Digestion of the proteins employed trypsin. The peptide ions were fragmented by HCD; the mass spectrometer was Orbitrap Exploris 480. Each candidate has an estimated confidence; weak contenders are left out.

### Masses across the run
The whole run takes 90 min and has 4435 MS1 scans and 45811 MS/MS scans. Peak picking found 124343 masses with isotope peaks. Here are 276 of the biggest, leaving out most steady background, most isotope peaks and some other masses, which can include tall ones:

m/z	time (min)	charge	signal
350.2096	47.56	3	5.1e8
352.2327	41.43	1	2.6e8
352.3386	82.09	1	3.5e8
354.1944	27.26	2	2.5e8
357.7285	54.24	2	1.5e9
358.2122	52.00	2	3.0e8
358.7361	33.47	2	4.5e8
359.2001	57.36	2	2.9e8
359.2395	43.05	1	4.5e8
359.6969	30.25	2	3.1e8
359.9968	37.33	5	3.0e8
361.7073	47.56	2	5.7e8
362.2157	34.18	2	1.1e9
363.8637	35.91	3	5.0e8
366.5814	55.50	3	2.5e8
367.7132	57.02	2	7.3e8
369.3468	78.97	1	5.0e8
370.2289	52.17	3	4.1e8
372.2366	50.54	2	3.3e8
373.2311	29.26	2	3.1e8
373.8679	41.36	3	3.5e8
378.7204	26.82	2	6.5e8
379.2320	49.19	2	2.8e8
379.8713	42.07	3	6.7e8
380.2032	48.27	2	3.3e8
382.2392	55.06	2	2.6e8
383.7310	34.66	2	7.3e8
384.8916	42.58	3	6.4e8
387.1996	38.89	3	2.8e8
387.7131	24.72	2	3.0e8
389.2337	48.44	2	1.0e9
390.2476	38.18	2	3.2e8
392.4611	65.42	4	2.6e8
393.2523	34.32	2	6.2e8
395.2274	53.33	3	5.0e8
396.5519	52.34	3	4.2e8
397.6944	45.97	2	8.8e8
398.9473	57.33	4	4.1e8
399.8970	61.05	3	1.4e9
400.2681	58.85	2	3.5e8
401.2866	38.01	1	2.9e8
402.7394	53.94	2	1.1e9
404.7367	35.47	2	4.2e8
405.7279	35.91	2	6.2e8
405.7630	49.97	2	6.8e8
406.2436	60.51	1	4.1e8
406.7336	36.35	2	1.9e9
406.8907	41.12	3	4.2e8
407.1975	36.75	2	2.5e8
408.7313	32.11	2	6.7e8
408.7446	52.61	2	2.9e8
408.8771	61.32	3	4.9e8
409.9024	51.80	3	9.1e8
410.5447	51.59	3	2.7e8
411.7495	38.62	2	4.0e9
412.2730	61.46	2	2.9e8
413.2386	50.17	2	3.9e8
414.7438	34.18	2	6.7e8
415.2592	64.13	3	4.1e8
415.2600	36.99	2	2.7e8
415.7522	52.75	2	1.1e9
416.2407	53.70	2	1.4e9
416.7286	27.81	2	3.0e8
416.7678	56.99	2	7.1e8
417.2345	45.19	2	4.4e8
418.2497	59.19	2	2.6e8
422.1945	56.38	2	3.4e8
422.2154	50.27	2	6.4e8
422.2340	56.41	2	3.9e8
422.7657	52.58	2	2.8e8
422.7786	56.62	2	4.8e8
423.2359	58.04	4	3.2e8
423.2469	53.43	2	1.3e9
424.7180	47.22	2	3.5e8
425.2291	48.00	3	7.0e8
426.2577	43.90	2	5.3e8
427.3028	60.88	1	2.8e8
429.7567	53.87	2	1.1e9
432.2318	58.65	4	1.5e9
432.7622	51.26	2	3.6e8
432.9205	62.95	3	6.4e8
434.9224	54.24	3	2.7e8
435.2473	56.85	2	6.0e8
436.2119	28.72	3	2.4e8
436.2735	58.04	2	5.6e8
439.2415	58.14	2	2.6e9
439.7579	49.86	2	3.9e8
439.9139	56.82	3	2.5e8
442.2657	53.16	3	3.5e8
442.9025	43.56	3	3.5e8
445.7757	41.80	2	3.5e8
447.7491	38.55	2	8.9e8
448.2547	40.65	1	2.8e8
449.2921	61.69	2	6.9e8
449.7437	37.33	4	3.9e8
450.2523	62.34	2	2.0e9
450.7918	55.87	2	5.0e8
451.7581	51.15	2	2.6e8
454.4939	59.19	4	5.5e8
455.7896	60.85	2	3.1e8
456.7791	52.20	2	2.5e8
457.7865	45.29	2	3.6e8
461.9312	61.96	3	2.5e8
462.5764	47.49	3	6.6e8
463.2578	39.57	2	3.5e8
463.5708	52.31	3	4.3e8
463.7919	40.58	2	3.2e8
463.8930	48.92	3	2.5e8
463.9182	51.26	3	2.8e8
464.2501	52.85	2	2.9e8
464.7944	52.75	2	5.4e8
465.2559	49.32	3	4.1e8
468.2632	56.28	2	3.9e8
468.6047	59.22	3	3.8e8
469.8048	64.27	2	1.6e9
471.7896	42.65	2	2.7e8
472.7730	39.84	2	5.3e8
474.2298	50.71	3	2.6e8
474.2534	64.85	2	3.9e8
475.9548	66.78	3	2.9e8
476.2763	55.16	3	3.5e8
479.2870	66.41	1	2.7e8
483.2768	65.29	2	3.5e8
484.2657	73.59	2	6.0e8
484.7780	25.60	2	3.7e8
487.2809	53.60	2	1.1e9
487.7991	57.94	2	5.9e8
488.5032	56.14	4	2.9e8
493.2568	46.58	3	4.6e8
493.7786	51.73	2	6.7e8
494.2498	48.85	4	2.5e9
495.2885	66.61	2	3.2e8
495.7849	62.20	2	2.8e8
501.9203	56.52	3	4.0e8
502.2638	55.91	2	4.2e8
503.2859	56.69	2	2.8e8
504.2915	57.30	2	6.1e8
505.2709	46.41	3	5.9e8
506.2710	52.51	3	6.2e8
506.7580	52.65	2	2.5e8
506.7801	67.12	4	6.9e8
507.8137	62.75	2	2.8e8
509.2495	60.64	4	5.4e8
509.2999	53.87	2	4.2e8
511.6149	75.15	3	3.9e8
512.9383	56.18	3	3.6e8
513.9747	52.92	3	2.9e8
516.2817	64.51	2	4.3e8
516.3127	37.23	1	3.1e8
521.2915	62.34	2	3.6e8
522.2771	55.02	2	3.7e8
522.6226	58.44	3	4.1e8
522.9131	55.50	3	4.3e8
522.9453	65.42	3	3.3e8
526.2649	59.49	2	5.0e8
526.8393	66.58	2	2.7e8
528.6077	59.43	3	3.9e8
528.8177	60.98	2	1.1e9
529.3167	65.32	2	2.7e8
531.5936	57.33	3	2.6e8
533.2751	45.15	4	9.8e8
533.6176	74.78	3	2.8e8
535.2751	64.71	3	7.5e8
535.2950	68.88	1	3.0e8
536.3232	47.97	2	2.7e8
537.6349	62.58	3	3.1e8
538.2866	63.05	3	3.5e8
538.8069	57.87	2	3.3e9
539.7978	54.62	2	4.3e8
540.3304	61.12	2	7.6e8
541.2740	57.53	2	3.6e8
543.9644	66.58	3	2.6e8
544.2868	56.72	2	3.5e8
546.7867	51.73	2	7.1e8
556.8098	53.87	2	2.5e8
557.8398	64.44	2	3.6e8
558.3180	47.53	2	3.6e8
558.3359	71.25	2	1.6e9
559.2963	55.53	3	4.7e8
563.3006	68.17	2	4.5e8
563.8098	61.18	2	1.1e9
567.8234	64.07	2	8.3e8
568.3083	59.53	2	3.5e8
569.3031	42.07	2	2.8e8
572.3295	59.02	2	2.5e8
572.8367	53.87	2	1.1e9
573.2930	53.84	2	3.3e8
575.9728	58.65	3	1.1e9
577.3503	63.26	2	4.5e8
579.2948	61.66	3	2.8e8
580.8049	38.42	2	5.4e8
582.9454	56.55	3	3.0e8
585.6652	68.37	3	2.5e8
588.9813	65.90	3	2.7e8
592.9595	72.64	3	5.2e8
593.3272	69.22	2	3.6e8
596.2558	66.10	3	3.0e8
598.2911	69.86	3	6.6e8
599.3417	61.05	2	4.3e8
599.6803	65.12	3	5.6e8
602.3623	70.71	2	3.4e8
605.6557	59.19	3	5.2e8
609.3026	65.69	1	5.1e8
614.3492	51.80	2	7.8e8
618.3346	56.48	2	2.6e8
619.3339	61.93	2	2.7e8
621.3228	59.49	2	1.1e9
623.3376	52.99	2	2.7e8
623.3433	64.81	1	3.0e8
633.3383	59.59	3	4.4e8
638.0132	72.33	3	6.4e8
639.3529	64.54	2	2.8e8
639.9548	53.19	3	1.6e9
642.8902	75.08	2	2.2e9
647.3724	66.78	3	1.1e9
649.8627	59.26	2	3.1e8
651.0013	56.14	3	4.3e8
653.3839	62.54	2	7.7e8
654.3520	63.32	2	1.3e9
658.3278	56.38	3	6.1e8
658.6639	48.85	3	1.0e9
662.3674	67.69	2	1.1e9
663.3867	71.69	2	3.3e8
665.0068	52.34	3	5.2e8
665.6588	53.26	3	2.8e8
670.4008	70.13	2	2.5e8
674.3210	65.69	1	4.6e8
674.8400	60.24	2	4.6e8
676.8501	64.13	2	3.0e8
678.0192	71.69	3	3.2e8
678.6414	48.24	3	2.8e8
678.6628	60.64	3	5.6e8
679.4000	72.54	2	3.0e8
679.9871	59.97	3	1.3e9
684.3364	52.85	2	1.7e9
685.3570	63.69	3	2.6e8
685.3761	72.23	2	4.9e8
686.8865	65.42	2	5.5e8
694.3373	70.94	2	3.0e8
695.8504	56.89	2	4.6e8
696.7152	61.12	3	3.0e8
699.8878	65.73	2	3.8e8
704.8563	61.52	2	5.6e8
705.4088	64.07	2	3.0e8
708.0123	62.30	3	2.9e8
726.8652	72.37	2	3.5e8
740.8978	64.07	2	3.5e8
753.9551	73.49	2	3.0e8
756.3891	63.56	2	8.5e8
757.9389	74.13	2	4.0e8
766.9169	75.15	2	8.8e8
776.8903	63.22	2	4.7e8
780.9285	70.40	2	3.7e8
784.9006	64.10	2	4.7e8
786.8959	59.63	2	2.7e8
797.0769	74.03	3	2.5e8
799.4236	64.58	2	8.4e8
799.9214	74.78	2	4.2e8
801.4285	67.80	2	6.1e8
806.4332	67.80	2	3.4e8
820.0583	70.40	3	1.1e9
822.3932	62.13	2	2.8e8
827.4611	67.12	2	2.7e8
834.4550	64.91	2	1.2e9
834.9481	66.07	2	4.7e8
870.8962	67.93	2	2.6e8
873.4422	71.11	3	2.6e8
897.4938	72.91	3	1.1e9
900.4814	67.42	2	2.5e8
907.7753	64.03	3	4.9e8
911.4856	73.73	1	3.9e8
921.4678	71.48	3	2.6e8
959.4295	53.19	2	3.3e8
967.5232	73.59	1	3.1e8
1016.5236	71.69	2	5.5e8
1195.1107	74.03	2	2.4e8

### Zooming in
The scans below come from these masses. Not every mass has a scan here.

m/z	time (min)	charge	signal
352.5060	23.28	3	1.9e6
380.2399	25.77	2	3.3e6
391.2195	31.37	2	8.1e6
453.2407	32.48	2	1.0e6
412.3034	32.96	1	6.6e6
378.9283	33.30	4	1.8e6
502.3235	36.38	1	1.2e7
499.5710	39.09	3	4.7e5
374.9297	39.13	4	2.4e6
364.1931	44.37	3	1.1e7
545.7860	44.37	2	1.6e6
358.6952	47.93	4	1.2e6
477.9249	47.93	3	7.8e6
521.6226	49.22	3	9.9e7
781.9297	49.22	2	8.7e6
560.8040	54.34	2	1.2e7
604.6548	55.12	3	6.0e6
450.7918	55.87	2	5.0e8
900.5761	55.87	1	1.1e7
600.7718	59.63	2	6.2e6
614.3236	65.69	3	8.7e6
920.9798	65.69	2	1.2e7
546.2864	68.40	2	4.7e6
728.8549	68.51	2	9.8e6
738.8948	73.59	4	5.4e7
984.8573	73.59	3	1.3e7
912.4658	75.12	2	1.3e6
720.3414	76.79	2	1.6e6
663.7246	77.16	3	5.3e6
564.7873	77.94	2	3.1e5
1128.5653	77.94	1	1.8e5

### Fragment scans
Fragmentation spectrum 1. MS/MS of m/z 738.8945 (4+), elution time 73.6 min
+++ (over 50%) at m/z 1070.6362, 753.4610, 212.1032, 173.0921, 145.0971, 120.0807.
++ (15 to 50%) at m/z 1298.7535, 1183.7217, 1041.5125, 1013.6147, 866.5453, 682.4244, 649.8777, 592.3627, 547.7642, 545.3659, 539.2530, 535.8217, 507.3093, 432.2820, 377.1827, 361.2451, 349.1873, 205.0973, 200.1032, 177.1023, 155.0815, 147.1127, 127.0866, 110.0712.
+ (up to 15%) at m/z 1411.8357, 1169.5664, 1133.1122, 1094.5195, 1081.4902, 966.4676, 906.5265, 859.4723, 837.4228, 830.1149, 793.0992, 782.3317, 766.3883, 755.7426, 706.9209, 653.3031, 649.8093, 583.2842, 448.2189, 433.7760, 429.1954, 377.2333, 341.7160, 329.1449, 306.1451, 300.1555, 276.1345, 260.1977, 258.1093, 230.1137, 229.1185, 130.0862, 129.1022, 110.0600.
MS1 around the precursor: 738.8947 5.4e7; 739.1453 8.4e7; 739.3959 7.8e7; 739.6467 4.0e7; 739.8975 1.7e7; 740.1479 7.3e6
Proposed peptide: ATGFAQLSSHNVQEALDLGFIAHLATIK
Reliability: very high, 99%
Peak assignments: 110.0712 Imm-H | 120.0807 Imm-F | 129.1022 y1-18 | 130.0862 y1-17 | 145.0971 a2 | 147.1127 y1 | 155.0815 b2-18 | 173.0921 b2 | 177.1023 internal GF-28 | 200.1032 internal AQ | 205.0973 internal GF | 212.1032 b3-18 | 229.1185 internal LD | 230.1137 b3 | 258.1093 internal QE | 260.1977 y2 | 276.1345 internal GFA | 300.1555 internal ALD | 306.1451 internal TGF | 329.1449 internal QEA | 341.7160 y6^2 | 349.1873 a4 | 361.2451 y3 | 377.1827 b4 | 377.2333 y7^2 | 429.1954 internal EALD | 432.2820 y4 | 433.7760 y8^2 | 448.2189 b5 | 507.3093 y9^2 | 535.8217 y10^2 | 545.3659 y5 | 592.3627 y11^2 | 649.8777 y12^2 | 682.4244 y6 | 753.4610 y7 | 793.0992 y22^3 | 859.4723 y24^3 | 866.5453 y8 | 1013.6147 y9 | 1070.6362 y10 | 1183.7217 y11 | 1298.7535 y12 | 1411.8357 y13

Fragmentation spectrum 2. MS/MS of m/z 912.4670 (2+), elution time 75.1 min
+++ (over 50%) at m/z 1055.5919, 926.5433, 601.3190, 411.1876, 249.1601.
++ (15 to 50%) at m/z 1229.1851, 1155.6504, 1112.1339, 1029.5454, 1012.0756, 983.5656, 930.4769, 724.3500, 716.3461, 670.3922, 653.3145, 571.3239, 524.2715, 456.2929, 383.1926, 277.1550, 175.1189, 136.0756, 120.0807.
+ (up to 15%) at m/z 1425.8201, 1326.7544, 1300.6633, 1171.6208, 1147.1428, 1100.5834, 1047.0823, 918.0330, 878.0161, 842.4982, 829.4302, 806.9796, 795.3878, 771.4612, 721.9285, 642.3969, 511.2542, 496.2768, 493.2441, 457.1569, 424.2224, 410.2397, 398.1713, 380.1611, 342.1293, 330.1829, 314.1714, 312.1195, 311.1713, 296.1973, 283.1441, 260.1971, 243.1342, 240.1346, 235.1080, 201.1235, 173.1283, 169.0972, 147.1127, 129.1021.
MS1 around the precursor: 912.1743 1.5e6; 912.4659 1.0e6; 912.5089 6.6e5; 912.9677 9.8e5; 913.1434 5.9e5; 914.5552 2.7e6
Proposed peptide: [Gln->pyro-Glu]-QAEVIEAAVTIDPEDLK
Reliability: very high, 99%
Peak assignments: 129.1021 y1-18 | 147.1127 y1 | 260.1971 y2 | 312.1195 b3 | 314.1714 internal IEA | 342.1293 internal DPE | 383.1926 a4 | 411.1876 b4 | 457.1569 internal DPED | 496.2768 a5 | 524.2715 b5 | 601.3190 y5 | 653.3145 b6 | 716.3461 y6 | 724.3500 b7 | 795.3878 b8 | 829.4302 y7 | 930.4769 y8 | 1029.5454 y9 | 1100.5834 y10 | 1171.6208 y11 | 1300.6633 y12

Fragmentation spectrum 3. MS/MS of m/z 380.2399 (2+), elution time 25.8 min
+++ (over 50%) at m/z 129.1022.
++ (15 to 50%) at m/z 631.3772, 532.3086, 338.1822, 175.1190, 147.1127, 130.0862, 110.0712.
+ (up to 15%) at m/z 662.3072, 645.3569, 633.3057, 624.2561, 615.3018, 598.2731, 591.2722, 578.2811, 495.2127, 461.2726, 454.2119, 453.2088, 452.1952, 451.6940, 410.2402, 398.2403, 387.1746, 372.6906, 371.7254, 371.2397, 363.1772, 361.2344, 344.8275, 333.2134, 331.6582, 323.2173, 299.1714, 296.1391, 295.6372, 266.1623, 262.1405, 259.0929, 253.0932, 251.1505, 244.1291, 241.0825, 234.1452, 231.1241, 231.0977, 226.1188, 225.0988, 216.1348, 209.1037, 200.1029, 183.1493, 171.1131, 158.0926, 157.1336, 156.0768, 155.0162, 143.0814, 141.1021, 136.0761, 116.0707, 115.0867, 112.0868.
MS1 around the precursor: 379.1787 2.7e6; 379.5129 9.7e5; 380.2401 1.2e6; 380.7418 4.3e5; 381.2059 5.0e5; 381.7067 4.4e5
Proposed peptide: KVAQVSK
Reliability: very high, 99%
Peak assignments: 129.1022 y1-18 | 130.0862 y1-17 | 147.1127 y1 | 216.1348 y2-18 | 234.1452 y2 | 299.1714 internal VAQ | 333.2134 y3 | 371.7254 parent-17^2 | 398.2403 internal VAQV | 410.2402 b4-17 | 461.2726 y4 | 532.3086 y5 | 631.3772 y6

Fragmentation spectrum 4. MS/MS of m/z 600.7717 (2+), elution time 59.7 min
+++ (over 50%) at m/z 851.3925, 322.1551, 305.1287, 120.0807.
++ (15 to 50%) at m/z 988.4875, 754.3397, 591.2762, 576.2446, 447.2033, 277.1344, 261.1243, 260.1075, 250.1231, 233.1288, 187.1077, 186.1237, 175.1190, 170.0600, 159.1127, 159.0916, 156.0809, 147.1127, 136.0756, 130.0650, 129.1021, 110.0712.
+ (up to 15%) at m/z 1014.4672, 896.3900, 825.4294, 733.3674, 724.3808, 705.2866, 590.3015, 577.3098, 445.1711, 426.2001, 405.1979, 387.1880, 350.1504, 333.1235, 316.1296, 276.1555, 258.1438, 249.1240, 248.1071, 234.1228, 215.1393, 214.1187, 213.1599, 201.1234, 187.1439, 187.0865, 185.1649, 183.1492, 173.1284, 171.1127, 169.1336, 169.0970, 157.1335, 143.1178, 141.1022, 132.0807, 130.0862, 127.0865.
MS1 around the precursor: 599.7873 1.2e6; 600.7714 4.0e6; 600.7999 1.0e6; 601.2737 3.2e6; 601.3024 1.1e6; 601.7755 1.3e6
Proposed peptide: WYPYWEEK
Reliability: very high, 99%
Peak assignments: 129.1021 y1-18 | 130.0862 y1-17 | 136.0756 Imm-Y | 147.1127 y1 | 159.0916 Imm-W | 258.1438 y2-18 | 276.1555 y2 | 322.1551 a2 | 350.1504 b2 | 387.1880 y3-18 | 405.1979 y3 | 426.2001 y6^2 | 445.1711 internal WEE | 447.2033 b3 | 576.2446 internal PYWE | 591.2762 y4 | 705.2866 internal PYWEE | 754.3397 y5 | 851.3925 y6
Looks chimeric with: NVYTFGPTFR [z=2] - 175.1190 y1 | 214.1187 b2 | 577.3098 y5 | 724.3808 y6 | 825.4294 y7 | 988.4875 y8

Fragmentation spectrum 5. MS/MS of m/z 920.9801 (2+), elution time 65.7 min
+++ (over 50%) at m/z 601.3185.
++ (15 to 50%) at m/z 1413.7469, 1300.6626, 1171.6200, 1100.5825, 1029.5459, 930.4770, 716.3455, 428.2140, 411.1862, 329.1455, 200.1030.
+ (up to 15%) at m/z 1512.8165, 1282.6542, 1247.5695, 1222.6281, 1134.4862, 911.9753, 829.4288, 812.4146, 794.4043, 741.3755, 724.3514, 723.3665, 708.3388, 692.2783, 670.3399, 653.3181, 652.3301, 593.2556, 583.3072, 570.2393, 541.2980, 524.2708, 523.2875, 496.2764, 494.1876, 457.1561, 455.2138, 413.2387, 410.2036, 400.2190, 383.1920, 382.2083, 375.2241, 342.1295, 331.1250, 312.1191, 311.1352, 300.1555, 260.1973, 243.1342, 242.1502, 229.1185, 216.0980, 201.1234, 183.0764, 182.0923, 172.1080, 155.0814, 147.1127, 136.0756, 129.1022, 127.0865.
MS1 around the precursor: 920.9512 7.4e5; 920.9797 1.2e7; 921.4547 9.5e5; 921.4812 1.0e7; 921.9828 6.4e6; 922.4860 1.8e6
Compared with scan 2, the neutral mass is about 17.03 Da heavier. Recurring here: scan 2's y5, y6, y7, y8, y9, y10, y11 and y12. Moved by the same mass: scan 2's b3 to 329.1455, b4 to 428.2140, b5 to 541.2980, b6 to 670.3399, b7 to 741.3755.
Proposed peptide: QAEVIEAAVTIDPEDLK
Reliability: very high, 99%
Peak assignments: 129.1022 y1-18 | 147.1127 y1 | 172.1080 a2 | 182.0923 b2-18 | 183.0764 b2-17 | 200.1030 b2 | 201.1234 internal VT | 229.1185 internal EV | 242.1502 internal AAV | 243.1342 internal IE | 260.1973 y2 | 300.1555 internal AEV | 311.1352 b3-18 | 312.1191 b3-17 | 329.1455 b3 | 342.1295 internal DPE | 375.2241 y3 | 400.2190 a4 | 410.2036 b4-18 | 411.1862 b4-17 | 413.2387 internal AEVI | 428.2140 b4 | 455.2138 internal IDPE | 457.1561 internal DPED | 523.2875 b5-18 | 524.2708 b5-17 | 541.2980 b5 | 583.3072 y5-18 | 601.3185 y5 | 652.3301 b6-18 | 653.3181 b6-17 | 670.3399 b6 | 716.3455 y6 | 723.3665 b7-18 | 724.3514 b7-17 | 741.3755 b7 | 794.4043 b8-18 | 812.4146 b8 | 829.4288 y7 | 911.9753 parent-18^2 | 930.4770 y8 | 1029.5459 y9 | 1100.5825 y10 | 1171.6200 y11 | 1222.6281 b12-18 | 1282.6542 y12-18 | 1300.6626 y12 | 1413.7469 y13 | 1512.8165 y14

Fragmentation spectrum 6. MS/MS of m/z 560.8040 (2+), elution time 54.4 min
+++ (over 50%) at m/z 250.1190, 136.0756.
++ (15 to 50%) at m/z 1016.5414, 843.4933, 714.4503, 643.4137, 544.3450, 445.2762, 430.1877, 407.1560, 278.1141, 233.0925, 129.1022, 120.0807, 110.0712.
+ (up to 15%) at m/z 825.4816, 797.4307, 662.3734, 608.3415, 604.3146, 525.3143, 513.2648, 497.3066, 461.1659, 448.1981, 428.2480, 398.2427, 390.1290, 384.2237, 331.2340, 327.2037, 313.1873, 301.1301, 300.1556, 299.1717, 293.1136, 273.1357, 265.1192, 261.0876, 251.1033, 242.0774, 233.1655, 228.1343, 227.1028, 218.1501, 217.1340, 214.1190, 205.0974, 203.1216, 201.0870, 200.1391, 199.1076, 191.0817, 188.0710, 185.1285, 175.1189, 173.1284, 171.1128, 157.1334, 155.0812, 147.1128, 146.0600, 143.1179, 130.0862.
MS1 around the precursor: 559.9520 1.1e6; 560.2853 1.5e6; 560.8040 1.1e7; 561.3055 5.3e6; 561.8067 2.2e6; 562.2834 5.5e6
Proposed peptide: NYEAVVNLAK
Reliability: very high, 99%
Peak assignments: 129.1022 y1-18 | 130.0862 y1-17 | 136.0756 Imm-Y | 143.1179 internal AV-28 | 147.1128 y1 | 157.1334 internal LA-28 | 171.1128 internal AV | 185.1285 internal LA | 200.1391 y2-18 | 201.0870 internal EA | 214.1190 internal VN | 218.1501 y2 | 228.1343 internal NL | 250.1190 a2 | 261.0876 b2-17 | 265.1192 internal YE-28 | 278.1141 b2 | 293.1136 internal YE | 299.1717 internal NLA | 300.1556 internal EAV | 313.1873 internal VVN | 327.2037 internal VNL | 331.2340 y3 | 384.2237 internal AVVN | 390.1290 b3-17 | 398.2427 internal VNLA | 407.1560 b3 | 428.2480 y4-17 | 445.2762 y4 | 461.1659 b4-17 | 544.3450 y5 | 643.4137 y6 | 714.4503 y7 | 825.4816 y8-18 | 843.4933 y8

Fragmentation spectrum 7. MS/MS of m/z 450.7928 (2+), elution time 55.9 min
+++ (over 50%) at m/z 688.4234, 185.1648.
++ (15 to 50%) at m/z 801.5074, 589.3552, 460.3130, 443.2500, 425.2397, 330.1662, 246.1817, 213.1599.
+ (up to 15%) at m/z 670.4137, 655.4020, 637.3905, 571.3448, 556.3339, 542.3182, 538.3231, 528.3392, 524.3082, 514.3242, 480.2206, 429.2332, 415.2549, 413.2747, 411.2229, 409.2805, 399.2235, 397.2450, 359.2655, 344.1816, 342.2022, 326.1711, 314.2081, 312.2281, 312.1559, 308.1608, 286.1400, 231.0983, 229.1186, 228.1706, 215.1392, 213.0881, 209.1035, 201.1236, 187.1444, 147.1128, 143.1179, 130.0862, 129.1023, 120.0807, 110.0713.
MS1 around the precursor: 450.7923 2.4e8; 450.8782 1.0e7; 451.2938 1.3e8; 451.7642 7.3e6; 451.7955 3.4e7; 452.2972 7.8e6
Proposed peptide: VLVETLVK
Reliability: very high, 99%
Peak assignments: 129.1023 y1-18 | 130.0862 y1-17 | 147.1128 y1 | 185.1648 a2 | 187.1444 internal TL-28 | 201.1236 internal VE-28 | 213.0881 internal ET-18 | 213.1599 b2 | 215.1392 internal TL | 228.1706 y2-18 | 229.1186 internal VE | 231.0983 internal ET | 246.1817 y2 | 312.1559 internal VET-18 | 312.2281 b3 | 314.2081 internal TLV | 326.1711 internal ETL-18 | 330.1662 internal VET | 342.2022 internal LVE | 344.1816 internal ETL | 359.2655 y3 | 443.2500 internal LVET | 460.3130 y4 | 514.3242 a5 | 524.3082 b5-18 | 542.3182 b5 | 571.3448 y5-18 | 589.3552 y5 | 637.3905 b6-18 | 655.4020 b6 | 670.4137 y6-18 | 688.4234 y6 | 801.5074 y7

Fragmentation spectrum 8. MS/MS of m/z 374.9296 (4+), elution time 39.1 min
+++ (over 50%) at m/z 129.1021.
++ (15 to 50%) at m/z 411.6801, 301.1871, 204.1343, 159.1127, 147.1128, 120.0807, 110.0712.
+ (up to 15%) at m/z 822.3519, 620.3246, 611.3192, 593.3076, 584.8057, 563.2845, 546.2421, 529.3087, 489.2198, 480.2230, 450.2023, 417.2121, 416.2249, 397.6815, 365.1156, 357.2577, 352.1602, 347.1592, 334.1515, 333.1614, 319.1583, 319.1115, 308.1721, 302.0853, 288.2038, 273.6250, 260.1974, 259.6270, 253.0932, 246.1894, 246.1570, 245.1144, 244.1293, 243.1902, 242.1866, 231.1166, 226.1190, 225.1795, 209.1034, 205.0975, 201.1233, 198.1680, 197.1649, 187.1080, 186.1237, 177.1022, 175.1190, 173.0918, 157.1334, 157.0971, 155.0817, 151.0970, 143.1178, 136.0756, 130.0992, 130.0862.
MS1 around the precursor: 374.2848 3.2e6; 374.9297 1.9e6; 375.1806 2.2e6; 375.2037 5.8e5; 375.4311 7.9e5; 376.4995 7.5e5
Proposed peptide: HDVHGFEMDKPGK
Reliability: very high, 99%
Peak assignments: 110.0712 Imm-H | 120.0807 Imm-F | 129.1021 y1-18 | 130.0862 y1-17 | 147.1128 y1 | 151.0970 y3^2 | 186.1237 y2-18 | 187.1080 y2-17 | 204.1343 y2 | 245.1144 b4^2 | 253.0932 b2 | 273.6250 b5^2 | 301.1871 y3 | 334.1515 b3-18 | 347.1592 b6^2 | 352.1602 b3 | 411.6801 b7^2 | 489.2198 b4 | 546.2421 b5 | 822.3519 b7

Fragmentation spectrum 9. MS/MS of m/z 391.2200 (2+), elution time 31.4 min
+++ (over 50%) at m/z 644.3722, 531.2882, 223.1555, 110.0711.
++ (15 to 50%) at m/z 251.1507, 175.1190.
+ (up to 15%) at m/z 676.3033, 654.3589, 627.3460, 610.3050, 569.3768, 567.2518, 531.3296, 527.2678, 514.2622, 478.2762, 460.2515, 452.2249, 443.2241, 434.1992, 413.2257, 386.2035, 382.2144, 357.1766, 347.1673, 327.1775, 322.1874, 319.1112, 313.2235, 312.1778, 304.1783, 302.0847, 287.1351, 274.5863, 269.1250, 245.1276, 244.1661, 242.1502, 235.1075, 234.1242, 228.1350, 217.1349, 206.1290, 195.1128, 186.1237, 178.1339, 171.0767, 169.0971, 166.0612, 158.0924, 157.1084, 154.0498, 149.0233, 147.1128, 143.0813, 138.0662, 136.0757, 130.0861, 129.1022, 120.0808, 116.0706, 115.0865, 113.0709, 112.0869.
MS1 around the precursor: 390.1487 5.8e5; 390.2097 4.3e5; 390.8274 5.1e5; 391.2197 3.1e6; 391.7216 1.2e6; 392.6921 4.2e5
Proposed peptide: HLAGVER
Reliability: very high, 99%
Peak assignments: 110.0711 Imm-H | 112.0869 Imm-R-17 | 157.1084 y1-18 | 158.0924 y1-17 | 175.1190 y1 | 223.1555 a2 | 228.1350 internal AGV | 242.1502 internal LAG | 251.1507 b2 | 287.1351 y2-17 | 304.1783 b3-18 | 322.1874 b3 | 357.1766 internal AGVE | 382.2144 parent-18^2 | 386.2035 y3-17 | 443.2241 y4-17 | 460.2515 y4 | 478.2762 b5 | 514.2622 y5-17 | 531.2882 y5 | 627.3460 y6-17 | 644.3722 y6

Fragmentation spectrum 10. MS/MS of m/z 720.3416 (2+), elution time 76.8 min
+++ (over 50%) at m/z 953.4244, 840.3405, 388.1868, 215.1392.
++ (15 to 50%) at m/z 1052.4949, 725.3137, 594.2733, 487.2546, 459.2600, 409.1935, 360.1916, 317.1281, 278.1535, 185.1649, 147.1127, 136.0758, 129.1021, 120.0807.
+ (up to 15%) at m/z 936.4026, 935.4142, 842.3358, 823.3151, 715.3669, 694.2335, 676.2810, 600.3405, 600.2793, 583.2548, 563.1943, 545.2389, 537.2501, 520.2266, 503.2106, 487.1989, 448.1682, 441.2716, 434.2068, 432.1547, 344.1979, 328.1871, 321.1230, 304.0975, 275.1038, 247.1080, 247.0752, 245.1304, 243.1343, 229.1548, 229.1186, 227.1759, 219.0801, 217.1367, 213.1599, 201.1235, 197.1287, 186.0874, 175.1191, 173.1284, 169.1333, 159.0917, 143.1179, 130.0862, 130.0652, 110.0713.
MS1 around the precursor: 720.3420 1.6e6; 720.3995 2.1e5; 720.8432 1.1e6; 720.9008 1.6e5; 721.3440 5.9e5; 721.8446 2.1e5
Proposed peptide: [Gln->pyro-Glu]-QYLVLDMGQMMK
Reliability: very high, 99%
Peak assignments: 129.1021 y1-18 | 130.0862 y1-17 | 136.0758 Imm-Y | 147.1127 y1 | 185.1649 internal LV-28 | 186.0874 internal GQ | 201.1235 internal LD-28 | 213.1599 internal LV | 219.0801 internal DM-28 | 229.1186 internal LD | 247.0752 internal DM | 247.1080 a2 | 275.1038 b2 | 278.1535 y2 | 304.0975 internal DMG | 317.1281 internal MGQ | 328.1871 internal VLD | 360.1916 a3 | 388.1868 b3 | 409.1935 y3 | 432.1547 internal DMGQ | 441.2716 internal LVLD | 448.1682 internal MGQM | 459.2600 a4 | 487.2546 b4 | 520.2266 y4-17 | 537.2501 y4 | 594.2733 y5 | 600.3405 b5 | 715.3669 b6 | 725.3137 y6 | 823.3151 y7-17 | 840.3405 y7 | 935.4142 y8-18 | 936.4026 y8-17 | 953.4244 y8 | 1052.4949 y9

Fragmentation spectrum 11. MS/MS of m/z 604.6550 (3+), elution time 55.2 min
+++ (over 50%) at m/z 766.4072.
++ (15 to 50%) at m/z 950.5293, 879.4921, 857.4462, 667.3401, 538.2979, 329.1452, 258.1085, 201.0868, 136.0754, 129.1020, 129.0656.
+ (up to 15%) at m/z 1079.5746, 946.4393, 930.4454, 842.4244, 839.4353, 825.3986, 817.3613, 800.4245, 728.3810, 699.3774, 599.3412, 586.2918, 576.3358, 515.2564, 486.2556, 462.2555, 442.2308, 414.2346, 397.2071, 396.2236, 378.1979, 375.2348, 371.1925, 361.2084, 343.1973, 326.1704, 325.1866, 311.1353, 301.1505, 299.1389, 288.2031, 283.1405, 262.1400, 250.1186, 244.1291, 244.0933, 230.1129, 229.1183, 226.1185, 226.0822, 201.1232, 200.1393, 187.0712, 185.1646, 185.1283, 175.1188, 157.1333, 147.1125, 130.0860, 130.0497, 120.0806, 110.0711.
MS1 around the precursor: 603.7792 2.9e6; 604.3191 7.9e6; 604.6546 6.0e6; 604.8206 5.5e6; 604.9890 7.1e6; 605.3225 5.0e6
Proposed peptide: KEDLIENIGTIAHSGSK
Reliability: very high, 98%
Peak assignments: 110.0711 Imm-H | 129.1020 y1-18 | 130.0860 y1-17 | 147.1125 y1 | 378.1979 y4 | 486.2556 b4 | 515.2564 y5 | 586.2918 y6 | 599.3412 b5 | 699.3774 y7 | 728.3810 b6 | 800.4245 y8 | 825.3986 b7-17 | 839.4353 y9-18 | 842.4244 b7 | 857.4462 y9

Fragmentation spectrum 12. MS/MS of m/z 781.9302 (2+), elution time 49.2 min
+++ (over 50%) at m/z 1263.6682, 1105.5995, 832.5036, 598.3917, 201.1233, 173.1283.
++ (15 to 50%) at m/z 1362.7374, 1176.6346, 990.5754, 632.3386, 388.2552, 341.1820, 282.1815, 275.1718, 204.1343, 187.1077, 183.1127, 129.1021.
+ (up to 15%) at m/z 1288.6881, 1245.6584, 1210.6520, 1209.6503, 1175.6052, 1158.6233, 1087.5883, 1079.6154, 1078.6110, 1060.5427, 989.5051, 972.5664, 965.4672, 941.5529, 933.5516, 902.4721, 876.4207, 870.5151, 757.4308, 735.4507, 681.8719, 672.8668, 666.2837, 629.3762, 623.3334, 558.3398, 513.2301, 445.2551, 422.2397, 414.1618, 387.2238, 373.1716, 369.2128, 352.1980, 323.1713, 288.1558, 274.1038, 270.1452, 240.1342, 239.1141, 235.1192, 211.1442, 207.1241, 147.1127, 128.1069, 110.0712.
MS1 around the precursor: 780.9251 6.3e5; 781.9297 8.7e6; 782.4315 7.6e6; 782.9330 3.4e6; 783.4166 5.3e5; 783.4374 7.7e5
Proposed peptide: VTVSADGTPHPIIAGK
Reliability: very high, 99%
Peak assignments: 110.0712 Imm-H | 129.1021 y1-18 | 147.1127 y1 | 173.1283 a2 | 183.1127 b2-18 | 187.1077 y2-17 | 201.1233 b2 | 204.1343 y2 | 207.1241 internal PH-28 | 211.1442 internal PI | 235.1192 internal PH | 270.1452 internal TVS-18 | 274.1038 internal SAD | 275.1718 y3 | 282.1815 b3-18 | 288.1558 internal TVS | 369.2128 b4-18 | 373.1716 internal VSAD | 387.2238 b4 | 388.2552 y4 | 445.2551 internal PHPI | 558.3398 internal PHPII | 598.3917 y6 | 623.3334 y13-18^2 | 629.3762 internal PHPIIA | 632.3386 y13^2 | 672.8668 y14-18^2 | 681.8719 y14^2 | 735.4507 y7 | 832.5036 y8 | 933.5516 y9 | 965.4672 b10 | 972.5664 y10-18 | 990.5754 y10 | 1087.5883 y11-18 | 1105.5995 y11 | 1158.6233 y12-18 | 1175.6052 b12 | 1176.6346 y12 | 1245.6584 y13-18 | 1263.6682 y13 | 1288.6881 b13 | 1362.7374 y14

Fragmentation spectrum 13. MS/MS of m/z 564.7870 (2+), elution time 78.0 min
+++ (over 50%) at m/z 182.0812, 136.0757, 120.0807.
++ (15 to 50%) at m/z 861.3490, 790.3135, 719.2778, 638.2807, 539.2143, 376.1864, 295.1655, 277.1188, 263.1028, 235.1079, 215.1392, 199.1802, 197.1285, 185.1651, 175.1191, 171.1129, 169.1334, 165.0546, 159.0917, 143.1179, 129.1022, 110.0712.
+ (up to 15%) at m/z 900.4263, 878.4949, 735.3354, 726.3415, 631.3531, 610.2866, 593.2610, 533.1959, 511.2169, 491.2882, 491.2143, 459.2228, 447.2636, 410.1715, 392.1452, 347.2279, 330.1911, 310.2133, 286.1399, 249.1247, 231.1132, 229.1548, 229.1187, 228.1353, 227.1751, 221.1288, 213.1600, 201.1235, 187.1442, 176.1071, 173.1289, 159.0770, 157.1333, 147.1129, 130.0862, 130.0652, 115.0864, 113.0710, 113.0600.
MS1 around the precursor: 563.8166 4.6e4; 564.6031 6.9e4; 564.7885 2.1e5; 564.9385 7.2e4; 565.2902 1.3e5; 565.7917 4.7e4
Proposed peptide: FDFEVPVLY
Reliability: very high, 99%
Peak assignments: 120.0807 Imm-F | 136.0757 Imm-Y | 182.0812 y1 | 235.1079 a2 | 263.1028 b2 | 295.1655 y2 | 310.2133 internal PVL | 376.1864 internal FEV | 392.1452 internal DFE | 410.1715 b3 | 491.2143 internal DFEV | 491.2882 y4 | 511.2169 a4 | 539.2143 b4 | 610.2866 a5 | 638.2807 b5 | 735.3354 b6

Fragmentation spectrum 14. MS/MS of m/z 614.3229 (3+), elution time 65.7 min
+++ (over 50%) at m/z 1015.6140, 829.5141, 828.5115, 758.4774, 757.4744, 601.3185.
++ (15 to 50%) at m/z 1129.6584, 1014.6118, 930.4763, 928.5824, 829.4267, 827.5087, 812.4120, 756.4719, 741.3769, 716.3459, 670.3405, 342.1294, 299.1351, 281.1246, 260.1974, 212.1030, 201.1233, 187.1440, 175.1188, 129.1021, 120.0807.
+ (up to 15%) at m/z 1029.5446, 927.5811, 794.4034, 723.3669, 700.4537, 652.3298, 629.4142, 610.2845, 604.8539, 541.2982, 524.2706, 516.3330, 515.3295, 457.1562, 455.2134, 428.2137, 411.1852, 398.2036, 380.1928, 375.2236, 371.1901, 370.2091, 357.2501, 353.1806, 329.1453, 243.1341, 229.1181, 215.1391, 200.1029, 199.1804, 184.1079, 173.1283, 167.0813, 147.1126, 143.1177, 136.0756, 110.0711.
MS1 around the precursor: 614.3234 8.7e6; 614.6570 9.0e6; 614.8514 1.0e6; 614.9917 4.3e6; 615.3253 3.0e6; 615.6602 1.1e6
Same neutral mass as scan 5, in a different charge state and at about the same time. Shared peaks include that scan's y1, y2, y3, y5, y6, y7, y8 and y9.
Proposed peptide: QAEVIEAAVTIDPEDLK
Reliability: very high, 99%
Peak assignments: 129.1021 y1-18 | 147.1126 y1 | 200.1029 b2 | 260.1974 y2 | 329.1453 b3 | 342.1294 internal DPE | 371.1901 internal EAAV | 375.2236 y3 | 411.1852 b4-17 | 428.2137 b4 | 455.2134 internal IDPE | 457.1562 internal DPED | 524.2706 b5-17 | 541.2982 b5 | 601.3185 y5 | 652.3298 b6-18 | 670.3405 b6 | 716.3459 y6 | 723.3669 b7-18 | 741.3769 b7 | 794.4034 b8-18 | 812.4120 b8 | 829.4267 y7 | 930.4763 y8 | 1029.5446 y9

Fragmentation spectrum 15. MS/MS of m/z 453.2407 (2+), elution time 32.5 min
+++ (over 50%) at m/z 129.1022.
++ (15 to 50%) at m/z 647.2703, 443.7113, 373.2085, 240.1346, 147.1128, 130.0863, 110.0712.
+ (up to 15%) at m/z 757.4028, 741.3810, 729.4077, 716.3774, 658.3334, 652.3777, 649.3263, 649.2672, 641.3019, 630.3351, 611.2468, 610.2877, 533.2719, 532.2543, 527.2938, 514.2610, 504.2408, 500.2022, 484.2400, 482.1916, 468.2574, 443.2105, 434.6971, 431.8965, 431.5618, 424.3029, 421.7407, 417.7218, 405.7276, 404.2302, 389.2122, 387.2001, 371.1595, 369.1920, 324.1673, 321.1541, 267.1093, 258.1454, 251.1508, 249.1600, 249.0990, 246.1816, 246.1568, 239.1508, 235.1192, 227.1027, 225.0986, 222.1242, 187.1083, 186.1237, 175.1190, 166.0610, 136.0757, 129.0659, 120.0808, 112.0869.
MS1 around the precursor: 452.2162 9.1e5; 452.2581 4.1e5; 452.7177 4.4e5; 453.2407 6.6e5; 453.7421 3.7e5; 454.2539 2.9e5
Proposed peptide: AGKFEPEK
Reliability: very high, 99%
Peak assignments: 120.0808 Imm-F | 129.0659 b2 | 129.1022 y1-18 | 130.0863 y1-17 | 147.1128 y1 | 239.1508 b3-18 | 240.1346 b3-17 | 258.1454 y2-18 | 373.2085 y3 | 387.2001 b4-17 | 389.2122 y6^2 | 404.2302 b4 | 417.7218 y7^2 | 484.2400 y4-18 | 533.2719 b5 | 649.3263 y5

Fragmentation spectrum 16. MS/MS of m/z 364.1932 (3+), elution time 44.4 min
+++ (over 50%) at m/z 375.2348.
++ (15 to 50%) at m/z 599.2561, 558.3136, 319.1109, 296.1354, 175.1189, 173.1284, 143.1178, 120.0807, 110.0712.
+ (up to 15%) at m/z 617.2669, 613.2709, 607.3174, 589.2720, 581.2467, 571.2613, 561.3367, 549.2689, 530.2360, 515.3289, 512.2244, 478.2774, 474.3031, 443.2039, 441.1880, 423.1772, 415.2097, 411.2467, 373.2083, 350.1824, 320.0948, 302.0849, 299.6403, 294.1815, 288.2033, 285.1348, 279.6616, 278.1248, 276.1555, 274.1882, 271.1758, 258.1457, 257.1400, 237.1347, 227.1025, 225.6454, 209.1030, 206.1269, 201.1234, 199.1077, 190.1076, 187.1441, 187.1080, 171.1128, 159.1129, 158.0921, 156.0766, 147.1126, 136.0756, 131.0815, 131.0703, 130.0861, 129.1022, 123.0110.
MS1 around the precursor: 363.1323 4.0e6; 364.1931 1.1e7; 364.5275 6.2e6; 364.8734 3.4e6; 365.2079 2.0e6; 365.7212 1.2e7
Proposed peptide: SAHFSSVSIR
Reliability: very high, 99%
Peak assignments: 110.0712 Imm-H | 120.0807 Imm-F | 131.0815 a2 | 158.0921 y1-17 | 159.1129 internal SV-28 | 173.1284 internal SI-28 | 175.1189 y1 | 187.1080 internal SV | 201.1234 internal SI | 209.1030 internal AH | 257.1400 internal HF-28 | 271.1758 y2-17 | 278.1248 b3-18 | 285.1348 internal HF | 288.2033 y2 | 296.1354 b3 | 375.2348 y3 | 415.2097 a4 | 443.2039 b4 | 474.3031 y4 | 512.2244 b5-18 | 530.2360 b5 | 561.3367 y5 | 589.2720 a6 | 599.2561 b6-18 | 617.2669 b6

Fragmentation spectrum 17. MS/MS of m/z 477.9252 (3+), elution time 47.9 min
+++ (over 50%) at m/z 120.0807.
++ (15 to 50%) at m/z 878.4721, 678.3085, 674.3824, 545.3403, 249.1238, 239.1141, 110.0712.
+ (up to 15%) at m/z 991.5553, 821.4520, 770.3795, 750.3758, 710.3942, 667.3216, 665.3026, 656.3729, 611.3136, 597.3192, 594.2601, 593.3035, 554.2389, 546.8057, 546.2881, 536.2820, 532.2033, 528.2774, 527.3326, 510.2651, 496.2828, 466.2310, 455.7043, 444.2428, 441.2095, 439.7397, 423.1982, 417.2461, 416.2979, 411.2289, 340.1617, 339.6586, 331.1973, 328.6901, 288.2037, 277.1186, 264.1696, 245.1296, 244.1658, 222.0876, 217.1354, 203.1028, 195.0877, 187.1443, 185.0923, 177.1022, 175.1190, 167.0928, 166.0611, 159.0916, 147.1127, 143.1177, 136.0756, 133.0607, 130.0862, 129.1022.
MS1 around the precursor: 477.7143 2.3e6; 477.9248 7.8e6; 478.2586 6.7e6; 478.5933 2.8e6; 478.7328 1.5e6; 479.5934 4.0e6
Proposed peptide: THTTLGFEELRK
Reliability: very high, 99%
Peak assignments: 110.0712 Imm-H | 120.0807 Imm-F | 129.1022 y1-18 | 130.0862 y1-17 | 147.1127 y1 | 185.0923 internal TT-18 | 203.1028 internal TT | 239.1141 b2 | 249.1238 internal FE-28 | 264.1696 y4-18^2 | 277.1186 internal FE | 328.6901 y5-18^2 | 340.1617 b3 | 411.2289 y6^2 | 416.2979 y3 | 423.1982 b4-18 | 439.7397 y7^2 | 441.2095 b4 | 444.2428 y11^3 | 496.2828 y8^2 | 527.3326 y4-18 | 528.2774 internal EELR | 536.2820 b5-18 | 545.3403 y4 | 546.8057 y9^2 | 593.3035 b6-18 | 611.3136 b6 | 656.3729 y5-18 | 674.3824 y5 | 821.4520 y6 | 878.4721 y7 | 991.5553 y8

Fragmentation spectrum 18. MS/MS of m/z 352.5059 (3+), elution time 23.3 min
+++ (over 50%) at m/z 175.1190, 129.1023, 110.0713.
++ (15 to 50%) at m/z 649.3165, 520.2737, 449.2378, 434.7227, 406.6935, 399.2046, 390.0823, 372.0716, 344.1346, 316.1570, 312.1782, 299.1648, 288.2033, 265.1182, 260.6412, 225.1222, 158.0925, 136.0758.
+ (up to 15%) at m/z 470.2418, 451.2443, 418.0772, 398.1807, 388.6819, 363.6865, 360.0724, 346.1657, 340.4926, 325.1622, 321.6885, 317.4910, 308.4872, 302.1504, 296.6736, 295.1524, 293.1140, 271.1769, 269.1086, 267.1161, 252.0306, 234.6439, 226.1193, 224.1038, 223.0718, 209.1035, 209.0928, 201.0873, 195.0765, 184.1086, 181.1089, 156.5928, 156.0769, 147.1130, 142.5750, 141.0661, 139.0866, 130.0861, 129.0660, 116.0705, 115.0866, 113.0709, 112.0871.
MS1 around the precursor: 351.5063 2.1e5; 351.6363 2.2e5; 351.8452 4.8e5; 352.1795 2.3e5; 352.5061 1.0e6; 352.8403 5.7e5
Proposed peptide: DKYEAHHR
Reliability: very high, 98%
Peak assignments: 110.0713 Imm-H | 112.0871 Imm-R-17 | 136.0758 Imm-Y | 156.5928 y2^2 | 158.0925 y1-17 | 175.1190 y1 | 181.1089 internal AH-28 | 201.0873 internal EA | 209.1035 internal AH | 225.1222 y3^2 | 226.1193 b2-18 | 260.6412 y4^2 | 265.1182 internal YE-28 | 293.1140 internal YE | 295.1524 y2-17 | 312.1782 y2 | 316.1570 y5-18^2 | 325.1622 y5^2 | 398.1807 y6-17^2 | 406.6935 y6^2 | 449.2378 y3 | 520.2737 y4 | 649.3165 y5

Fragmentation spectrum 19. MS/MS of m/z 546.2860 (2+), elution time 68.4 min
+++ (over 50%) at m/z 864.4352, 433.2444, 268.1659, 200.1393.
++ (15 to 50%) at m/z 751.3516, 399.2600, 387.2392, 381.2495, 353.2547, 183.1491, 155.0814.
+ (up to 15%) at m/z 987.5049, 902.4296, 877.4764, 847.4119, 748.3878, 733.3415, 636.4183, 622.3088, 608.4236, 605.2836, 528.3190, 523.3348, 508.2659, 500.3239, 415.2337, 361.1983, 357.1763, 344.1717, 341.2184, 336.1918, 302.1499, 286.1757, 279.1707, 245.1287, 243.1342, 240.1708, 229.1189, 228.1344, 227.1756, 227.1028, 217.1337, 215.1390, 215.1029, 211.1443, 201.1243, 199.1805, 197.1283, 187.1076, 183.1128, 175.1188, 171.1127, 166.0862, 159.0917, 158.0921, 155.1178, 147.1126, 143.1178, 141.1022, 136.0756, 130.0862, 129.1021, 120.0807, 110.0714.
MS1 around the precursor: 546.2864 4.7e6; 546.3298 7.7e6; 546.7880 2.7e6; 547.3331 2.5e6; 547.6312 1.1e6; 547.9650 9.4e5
Proposed peptide: NILENFWR
Reliability: very high, 99%
Peak assignments: 120.0807 Imm-F | 158.0921 y1-17 | 159.0917 Imm-W | 175.1188 y1 | 200.1393 a2 | 228.1344 b2 | 341.2184 b3 | 344.1717 y2-17 | 357.1763 internal LEN | 361.1983 y2 | 508.2659 y3 | 605.2836 y4-17 | 622.3088 y4 | 733.3415 y5-18 | 751.3516 y5 | 847.4119 y6-17 | 864.4352 y6

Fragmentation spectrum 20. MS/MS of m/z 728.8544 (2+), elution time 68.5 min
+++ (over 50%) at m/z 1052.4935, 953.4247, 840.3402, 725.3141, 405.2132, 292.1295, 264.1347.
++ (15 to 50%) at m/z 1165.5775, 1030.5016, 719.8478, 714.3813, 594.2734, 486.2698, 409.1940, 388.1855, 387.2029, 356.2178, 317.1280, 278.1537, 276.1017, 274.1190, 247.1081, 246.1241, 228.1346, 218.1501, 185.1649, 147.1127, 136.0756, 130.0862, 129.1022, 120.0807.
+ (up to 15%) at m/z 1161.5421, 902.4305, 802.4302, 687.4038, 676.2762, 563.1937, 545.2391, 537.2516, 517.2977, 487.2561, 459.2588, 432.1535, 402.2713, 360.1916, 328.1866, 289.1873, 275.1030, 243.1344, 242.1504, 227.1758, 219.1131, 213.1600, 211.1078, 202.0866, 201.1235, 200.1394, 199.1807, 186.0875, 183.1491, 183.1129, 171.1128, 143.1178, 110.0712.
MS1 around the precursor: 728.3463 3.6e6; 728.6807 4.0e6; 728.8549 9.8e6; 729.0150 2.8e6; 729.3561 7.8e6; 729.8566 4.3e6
Relative to scan 10, this peptide measures about 17.03 Da heavier. The peaks in common include scan 10's y2, y3, y4, y5, y6, y7, y8 and y9. Shifted by that mass: scan 10's b2 to 292.1295, b3 to 405.2132.
Proposed peptide: QYLVLDMGQMMK
Reliability: very high, 99%
Peak assignments: 129.1022 y1-18 | 130.0862 y1-17 | 136.0756 Imm-Y | 147.1127 y1 | 185.1649 internal LV-28 | 186.0875 internal GQ | 213.1600 internal LV | 264.1347 a2 | 274.1190 b2-18 | 275.1030 b2-17 | 278.1537 y2 | 292.1295 b2 | 317.1280 internal MGQ | 328.1866 internal VLD | 387.2029 b3-18 | 388.1855 b3-17 | 405.2132 b3 | 409.1940 y3 | 432.1535 internal DMGQ | 486.2698 b4-18 | 487.2561 b4-17 | 537.2516 y4 | 594.2734 y5 | 714.3813 b6-18 | 719.8478 parent-18^2 | 725.3141 y6 | 840.3402 y7 | 953.4247 y8 | 1030.5016 b9-18 | 1052.4935 y9 | 1161.5421 b10-18 | 1165.5775 y10

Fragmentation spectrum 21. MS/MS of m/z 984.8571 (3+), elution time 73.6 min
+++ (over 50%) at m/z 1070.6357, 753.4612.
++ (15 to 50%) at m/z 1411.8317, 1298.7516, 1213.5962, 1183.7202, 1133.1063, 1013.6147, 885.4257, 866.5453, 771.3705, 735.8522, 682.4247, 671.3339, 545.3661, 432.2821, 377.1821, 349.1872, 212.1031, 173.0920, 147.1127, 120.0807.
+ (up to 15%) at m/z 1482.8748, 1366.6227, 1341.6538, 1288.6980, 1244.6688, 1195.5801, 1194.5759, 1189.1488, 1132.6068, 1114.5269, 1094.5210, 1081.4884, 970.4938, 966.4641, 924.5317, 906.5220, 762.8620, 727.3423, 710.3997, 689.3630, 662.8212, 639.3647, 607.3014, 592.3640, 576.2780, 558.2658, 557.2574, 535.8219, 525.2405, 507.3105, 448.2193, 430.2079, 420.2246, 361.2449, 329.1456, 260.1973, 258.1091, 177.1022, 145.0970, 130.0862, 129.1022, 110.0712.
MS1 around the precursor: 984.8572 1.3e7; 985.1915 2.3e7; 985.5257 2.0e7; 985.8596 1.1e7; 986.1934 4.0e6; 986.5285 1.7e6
Same neutral mass as scan 1, at another charge and at about the same time. Shared peaks include scan 1's y9, y9^2, y10, y10^2, y11, y11^2, y12 and y13.
Proposed peptide: ATGFAQLSSHNVQEALDLGFIAHLATIK
Reliability: very high, 99%
Peak assignments: 110.0712 Imm-H | 120.0807 Imm-F | 129.1022 y1-18 | 130.0862 y1-17 | 145.0970 a2 | 147.1127 y1 | 173.0920 b2 | 212.1031 b3-18 | 258.1091 internal QE | 260.1973 y2 | 329.1456 internal QEA | 349.1872 a4 | 361.2449 y3 | 377.1821 b4 | 420.2246 a5 | 430.2079 b5-18 | 432.2821 y4 | 448.2193 b5 | 507.3105 y9^2 | 535.8219 y10^2 | 545.3661 y5 | 558.2658 b6-18 | 576.2780 b6 | 592.3640 y11^2 | 607.3014 b12^2 | 662.8212 b13-17^2 | 671.3339 b13^2 | 682.4247 y6 | 689.3630 b7 | 727.3423 b14-17^2 | 735.8522 b14^2 | 753.4612 y7 | 762.8620 b15-17^2 | 771.3705 b15^2 | 866.5453 y8 | 885.4257 b17^2 | 1013.6147 y9 | 1070.6357 y10 | 1114.5269 b11 | 1132.6068 y21^2 | 1133.1063 y21^2 isotope | 1183.7202 y11 | 1189.1488 y22^2 | 1195.5801 b12-18 | 1213.5962 b12 | 1244.6688 y23-17^2 | 1288.6980 y24^2 | 1298.7516 y12 | 1341.6538 b13 | 1411.8317 y13 | 1482.8748 y14

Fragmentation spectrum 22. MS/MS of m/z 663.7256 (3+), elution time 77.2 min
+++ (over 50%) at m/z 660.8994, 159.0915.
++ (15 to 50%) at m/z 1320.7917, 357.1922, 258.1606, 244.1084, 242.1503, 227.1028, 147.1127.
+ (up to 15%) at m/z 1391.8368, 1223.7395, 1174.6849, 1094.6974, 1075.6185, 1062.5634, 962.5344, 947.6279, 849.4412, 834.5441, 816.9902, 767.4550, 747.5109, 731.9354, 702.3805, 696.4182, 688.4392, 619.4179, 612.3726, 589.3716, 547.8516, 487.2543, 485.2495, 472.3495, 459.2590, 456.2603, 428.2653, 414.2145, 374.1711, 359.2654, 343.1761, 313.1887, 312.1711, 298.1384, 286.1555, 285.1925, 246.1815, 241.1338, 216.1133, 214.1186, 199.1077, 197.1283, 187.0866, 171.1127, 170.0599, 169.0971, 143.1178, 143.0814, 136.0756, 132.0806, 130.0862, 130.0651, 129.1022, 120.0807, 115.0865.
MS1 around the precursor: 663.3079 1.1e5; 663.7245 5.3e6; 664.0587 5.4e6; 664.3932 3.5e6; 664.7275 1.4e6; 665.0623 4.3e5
Proposed peptide: LGWVAAAPEFLSKFILVK
Reliability: very high, 99%
Peak assignments: 115.0865 internal AA-28 | 120.0807 Imm-F | 129.1022 y1-18 | 130.0862 y1-17 | 143.0814 internal AA | 143.1178 a2 | 147.1127 y1 | 159.0915 Imm-W | 169.0971 internal AP | 171.1127 b2 | 199.1077 internal PE-28 | 214.1186 internal AAA | 216.1133 internal GW-28 | 227.1028 internal PE | 242.1503 internal VAA | 244.1084 internal GW | 246.1815 y2 | 258.1606 internal WV-28 | 286.1555 internal WV | 298.1384 internal APE | 313.1887 internal VAAA | 343.1761 internal GWV | 357.1922 b3 | 359.2654 y3 | 374.1711 internal PEF | 414.2145 internal GWVA | 428.2653 a4 | 456.2603 b4 | 472.3495 y4 | 487.2543 internal PEFL | 547.8516 y9^2 | 612.3726 y10^2 | 619.4179 y5 | 660.8994 y11^2 | 696.4182 y12^2 | 702.3805 internal PEFLSK | 731.9354 y13^2 | 747.5109 y6 | 767.4550 y14^2 | 816.9902 y15^2 | 834.5441 y7 | 947.6279 y8 | 1094.6974 y9 | 1223.7395 y10 | 1320.7917 y11 | 1391.8368 y12

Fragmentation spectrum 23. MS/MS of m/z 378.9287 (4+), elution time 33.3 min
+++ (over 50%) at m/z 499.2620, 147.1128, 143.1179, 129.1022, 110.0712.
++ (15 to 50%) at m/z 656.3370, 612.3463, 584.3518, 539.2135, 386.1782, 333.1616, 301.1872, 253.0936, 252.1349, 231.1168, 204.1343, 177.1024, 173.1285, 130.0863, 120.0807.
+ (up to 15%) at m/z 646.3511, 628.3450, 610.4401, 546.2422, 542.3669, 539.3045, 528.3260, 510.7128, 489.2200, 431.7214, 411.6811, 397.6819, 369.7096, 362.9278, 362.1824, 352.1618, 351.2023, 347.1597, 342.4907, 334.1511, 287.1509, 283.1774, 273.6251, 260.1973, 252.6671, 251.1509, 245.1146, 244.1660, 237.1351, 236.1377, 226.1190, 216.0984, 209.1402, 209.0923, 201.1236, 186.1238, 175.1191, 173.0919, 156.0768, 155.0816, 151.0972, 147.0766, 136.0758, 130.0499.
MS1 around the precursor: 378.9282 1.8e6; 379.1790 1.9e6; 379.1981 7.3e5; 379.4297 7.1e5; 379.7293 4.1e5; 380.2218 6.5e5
Relative to scan 8, the neutral mass is about 16.00 Da heavier. Recurring here: that scan's b5, b5^2, b6^2, b7^2, y1, y2, y3 and y3^2.
Proposed peptide: HDVHGFEM[Oxidation]DKPGK
Reliability: very high, 99%
Peak assignments: 110.0712 Imm-H | 120.0807 Imm-F | 129.1022 y1-18 | 130.0863 y1-17 | 147.1128 y1 | 151.0972 y3^2 | 186.1238 y2-18 | 204.1343 y2 | 231.1168 y6^3 | 245.1146 b4^2 | 253.0936 b2 | 273.6251 b5^2 | 283.1774 y3-18 | 301.1872 y3 | 334.1511 b3-18 | 347.1597 b6^2 | 352.1618 b3 | 362.9278 parent-64^4 | 411.6811 b7^2 | 489.2200 b4 | 546.2422 b5

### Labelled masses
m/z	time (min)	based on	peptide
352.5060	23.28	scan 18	DKYEAHHR
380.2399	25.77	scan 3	KVAQVSK
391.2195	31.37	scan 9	HLAGVER
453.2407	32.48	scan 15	AGKFEPEK
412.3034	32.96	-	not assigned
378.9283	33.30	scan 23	HDVHGFEM[Oxidation]DKPGK
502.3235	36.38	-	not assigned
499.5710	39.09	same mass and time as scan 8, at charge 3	HDVHGFEMDKPGK
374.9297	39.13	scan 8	HDVHGFEMDKPGK
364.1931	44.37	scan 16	SAHFSSVSIR
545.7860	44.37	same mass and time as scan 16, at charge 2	SAHFSSVSIR
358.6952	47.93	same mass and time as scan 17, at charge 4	THTTLGFEELRK
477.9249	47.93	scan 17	THTTLGFEELRK
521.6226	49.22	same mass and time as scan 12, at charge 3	VTVSADGTPHPIIAGK
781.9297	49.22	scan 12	VTVSADGTPHPIIAGK
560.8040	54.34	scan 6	NYEAVVNLAK
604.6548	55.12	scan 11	KEDLIENIGTIAHSGSK
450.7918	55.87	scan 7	VLVETLVK
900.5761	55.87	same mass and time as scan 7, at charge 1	VLVETLVK
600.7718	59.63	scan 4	WYPYWEEK
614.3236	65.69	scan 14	QAEVIEAAVTIDPEDLK
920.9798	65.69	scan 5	QAEVIEAAVTIDPEDLK
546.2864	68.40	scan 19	NILENFWR
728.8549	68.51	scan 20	QYLVLDMGQMMK
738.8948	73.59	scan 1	ATGFAQLSSHNVQEALDLGFIAHLATIK
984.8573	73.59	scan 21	ATGFAQLSSHNVQEALDLGFIAHLATIK
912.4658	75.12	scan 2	[Gln->pyro-Glu]-QAEVIEAAVTIDPEDLK
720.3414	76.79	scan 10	[Gln->pyro-Glu]-QYLVLDMGQMMK
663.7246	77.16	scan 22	LGWVAAAPEFLSKFILVK
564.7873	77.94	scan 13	FDFEVPVLY
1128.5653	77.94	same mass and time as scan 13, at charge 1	FDFEVPVLY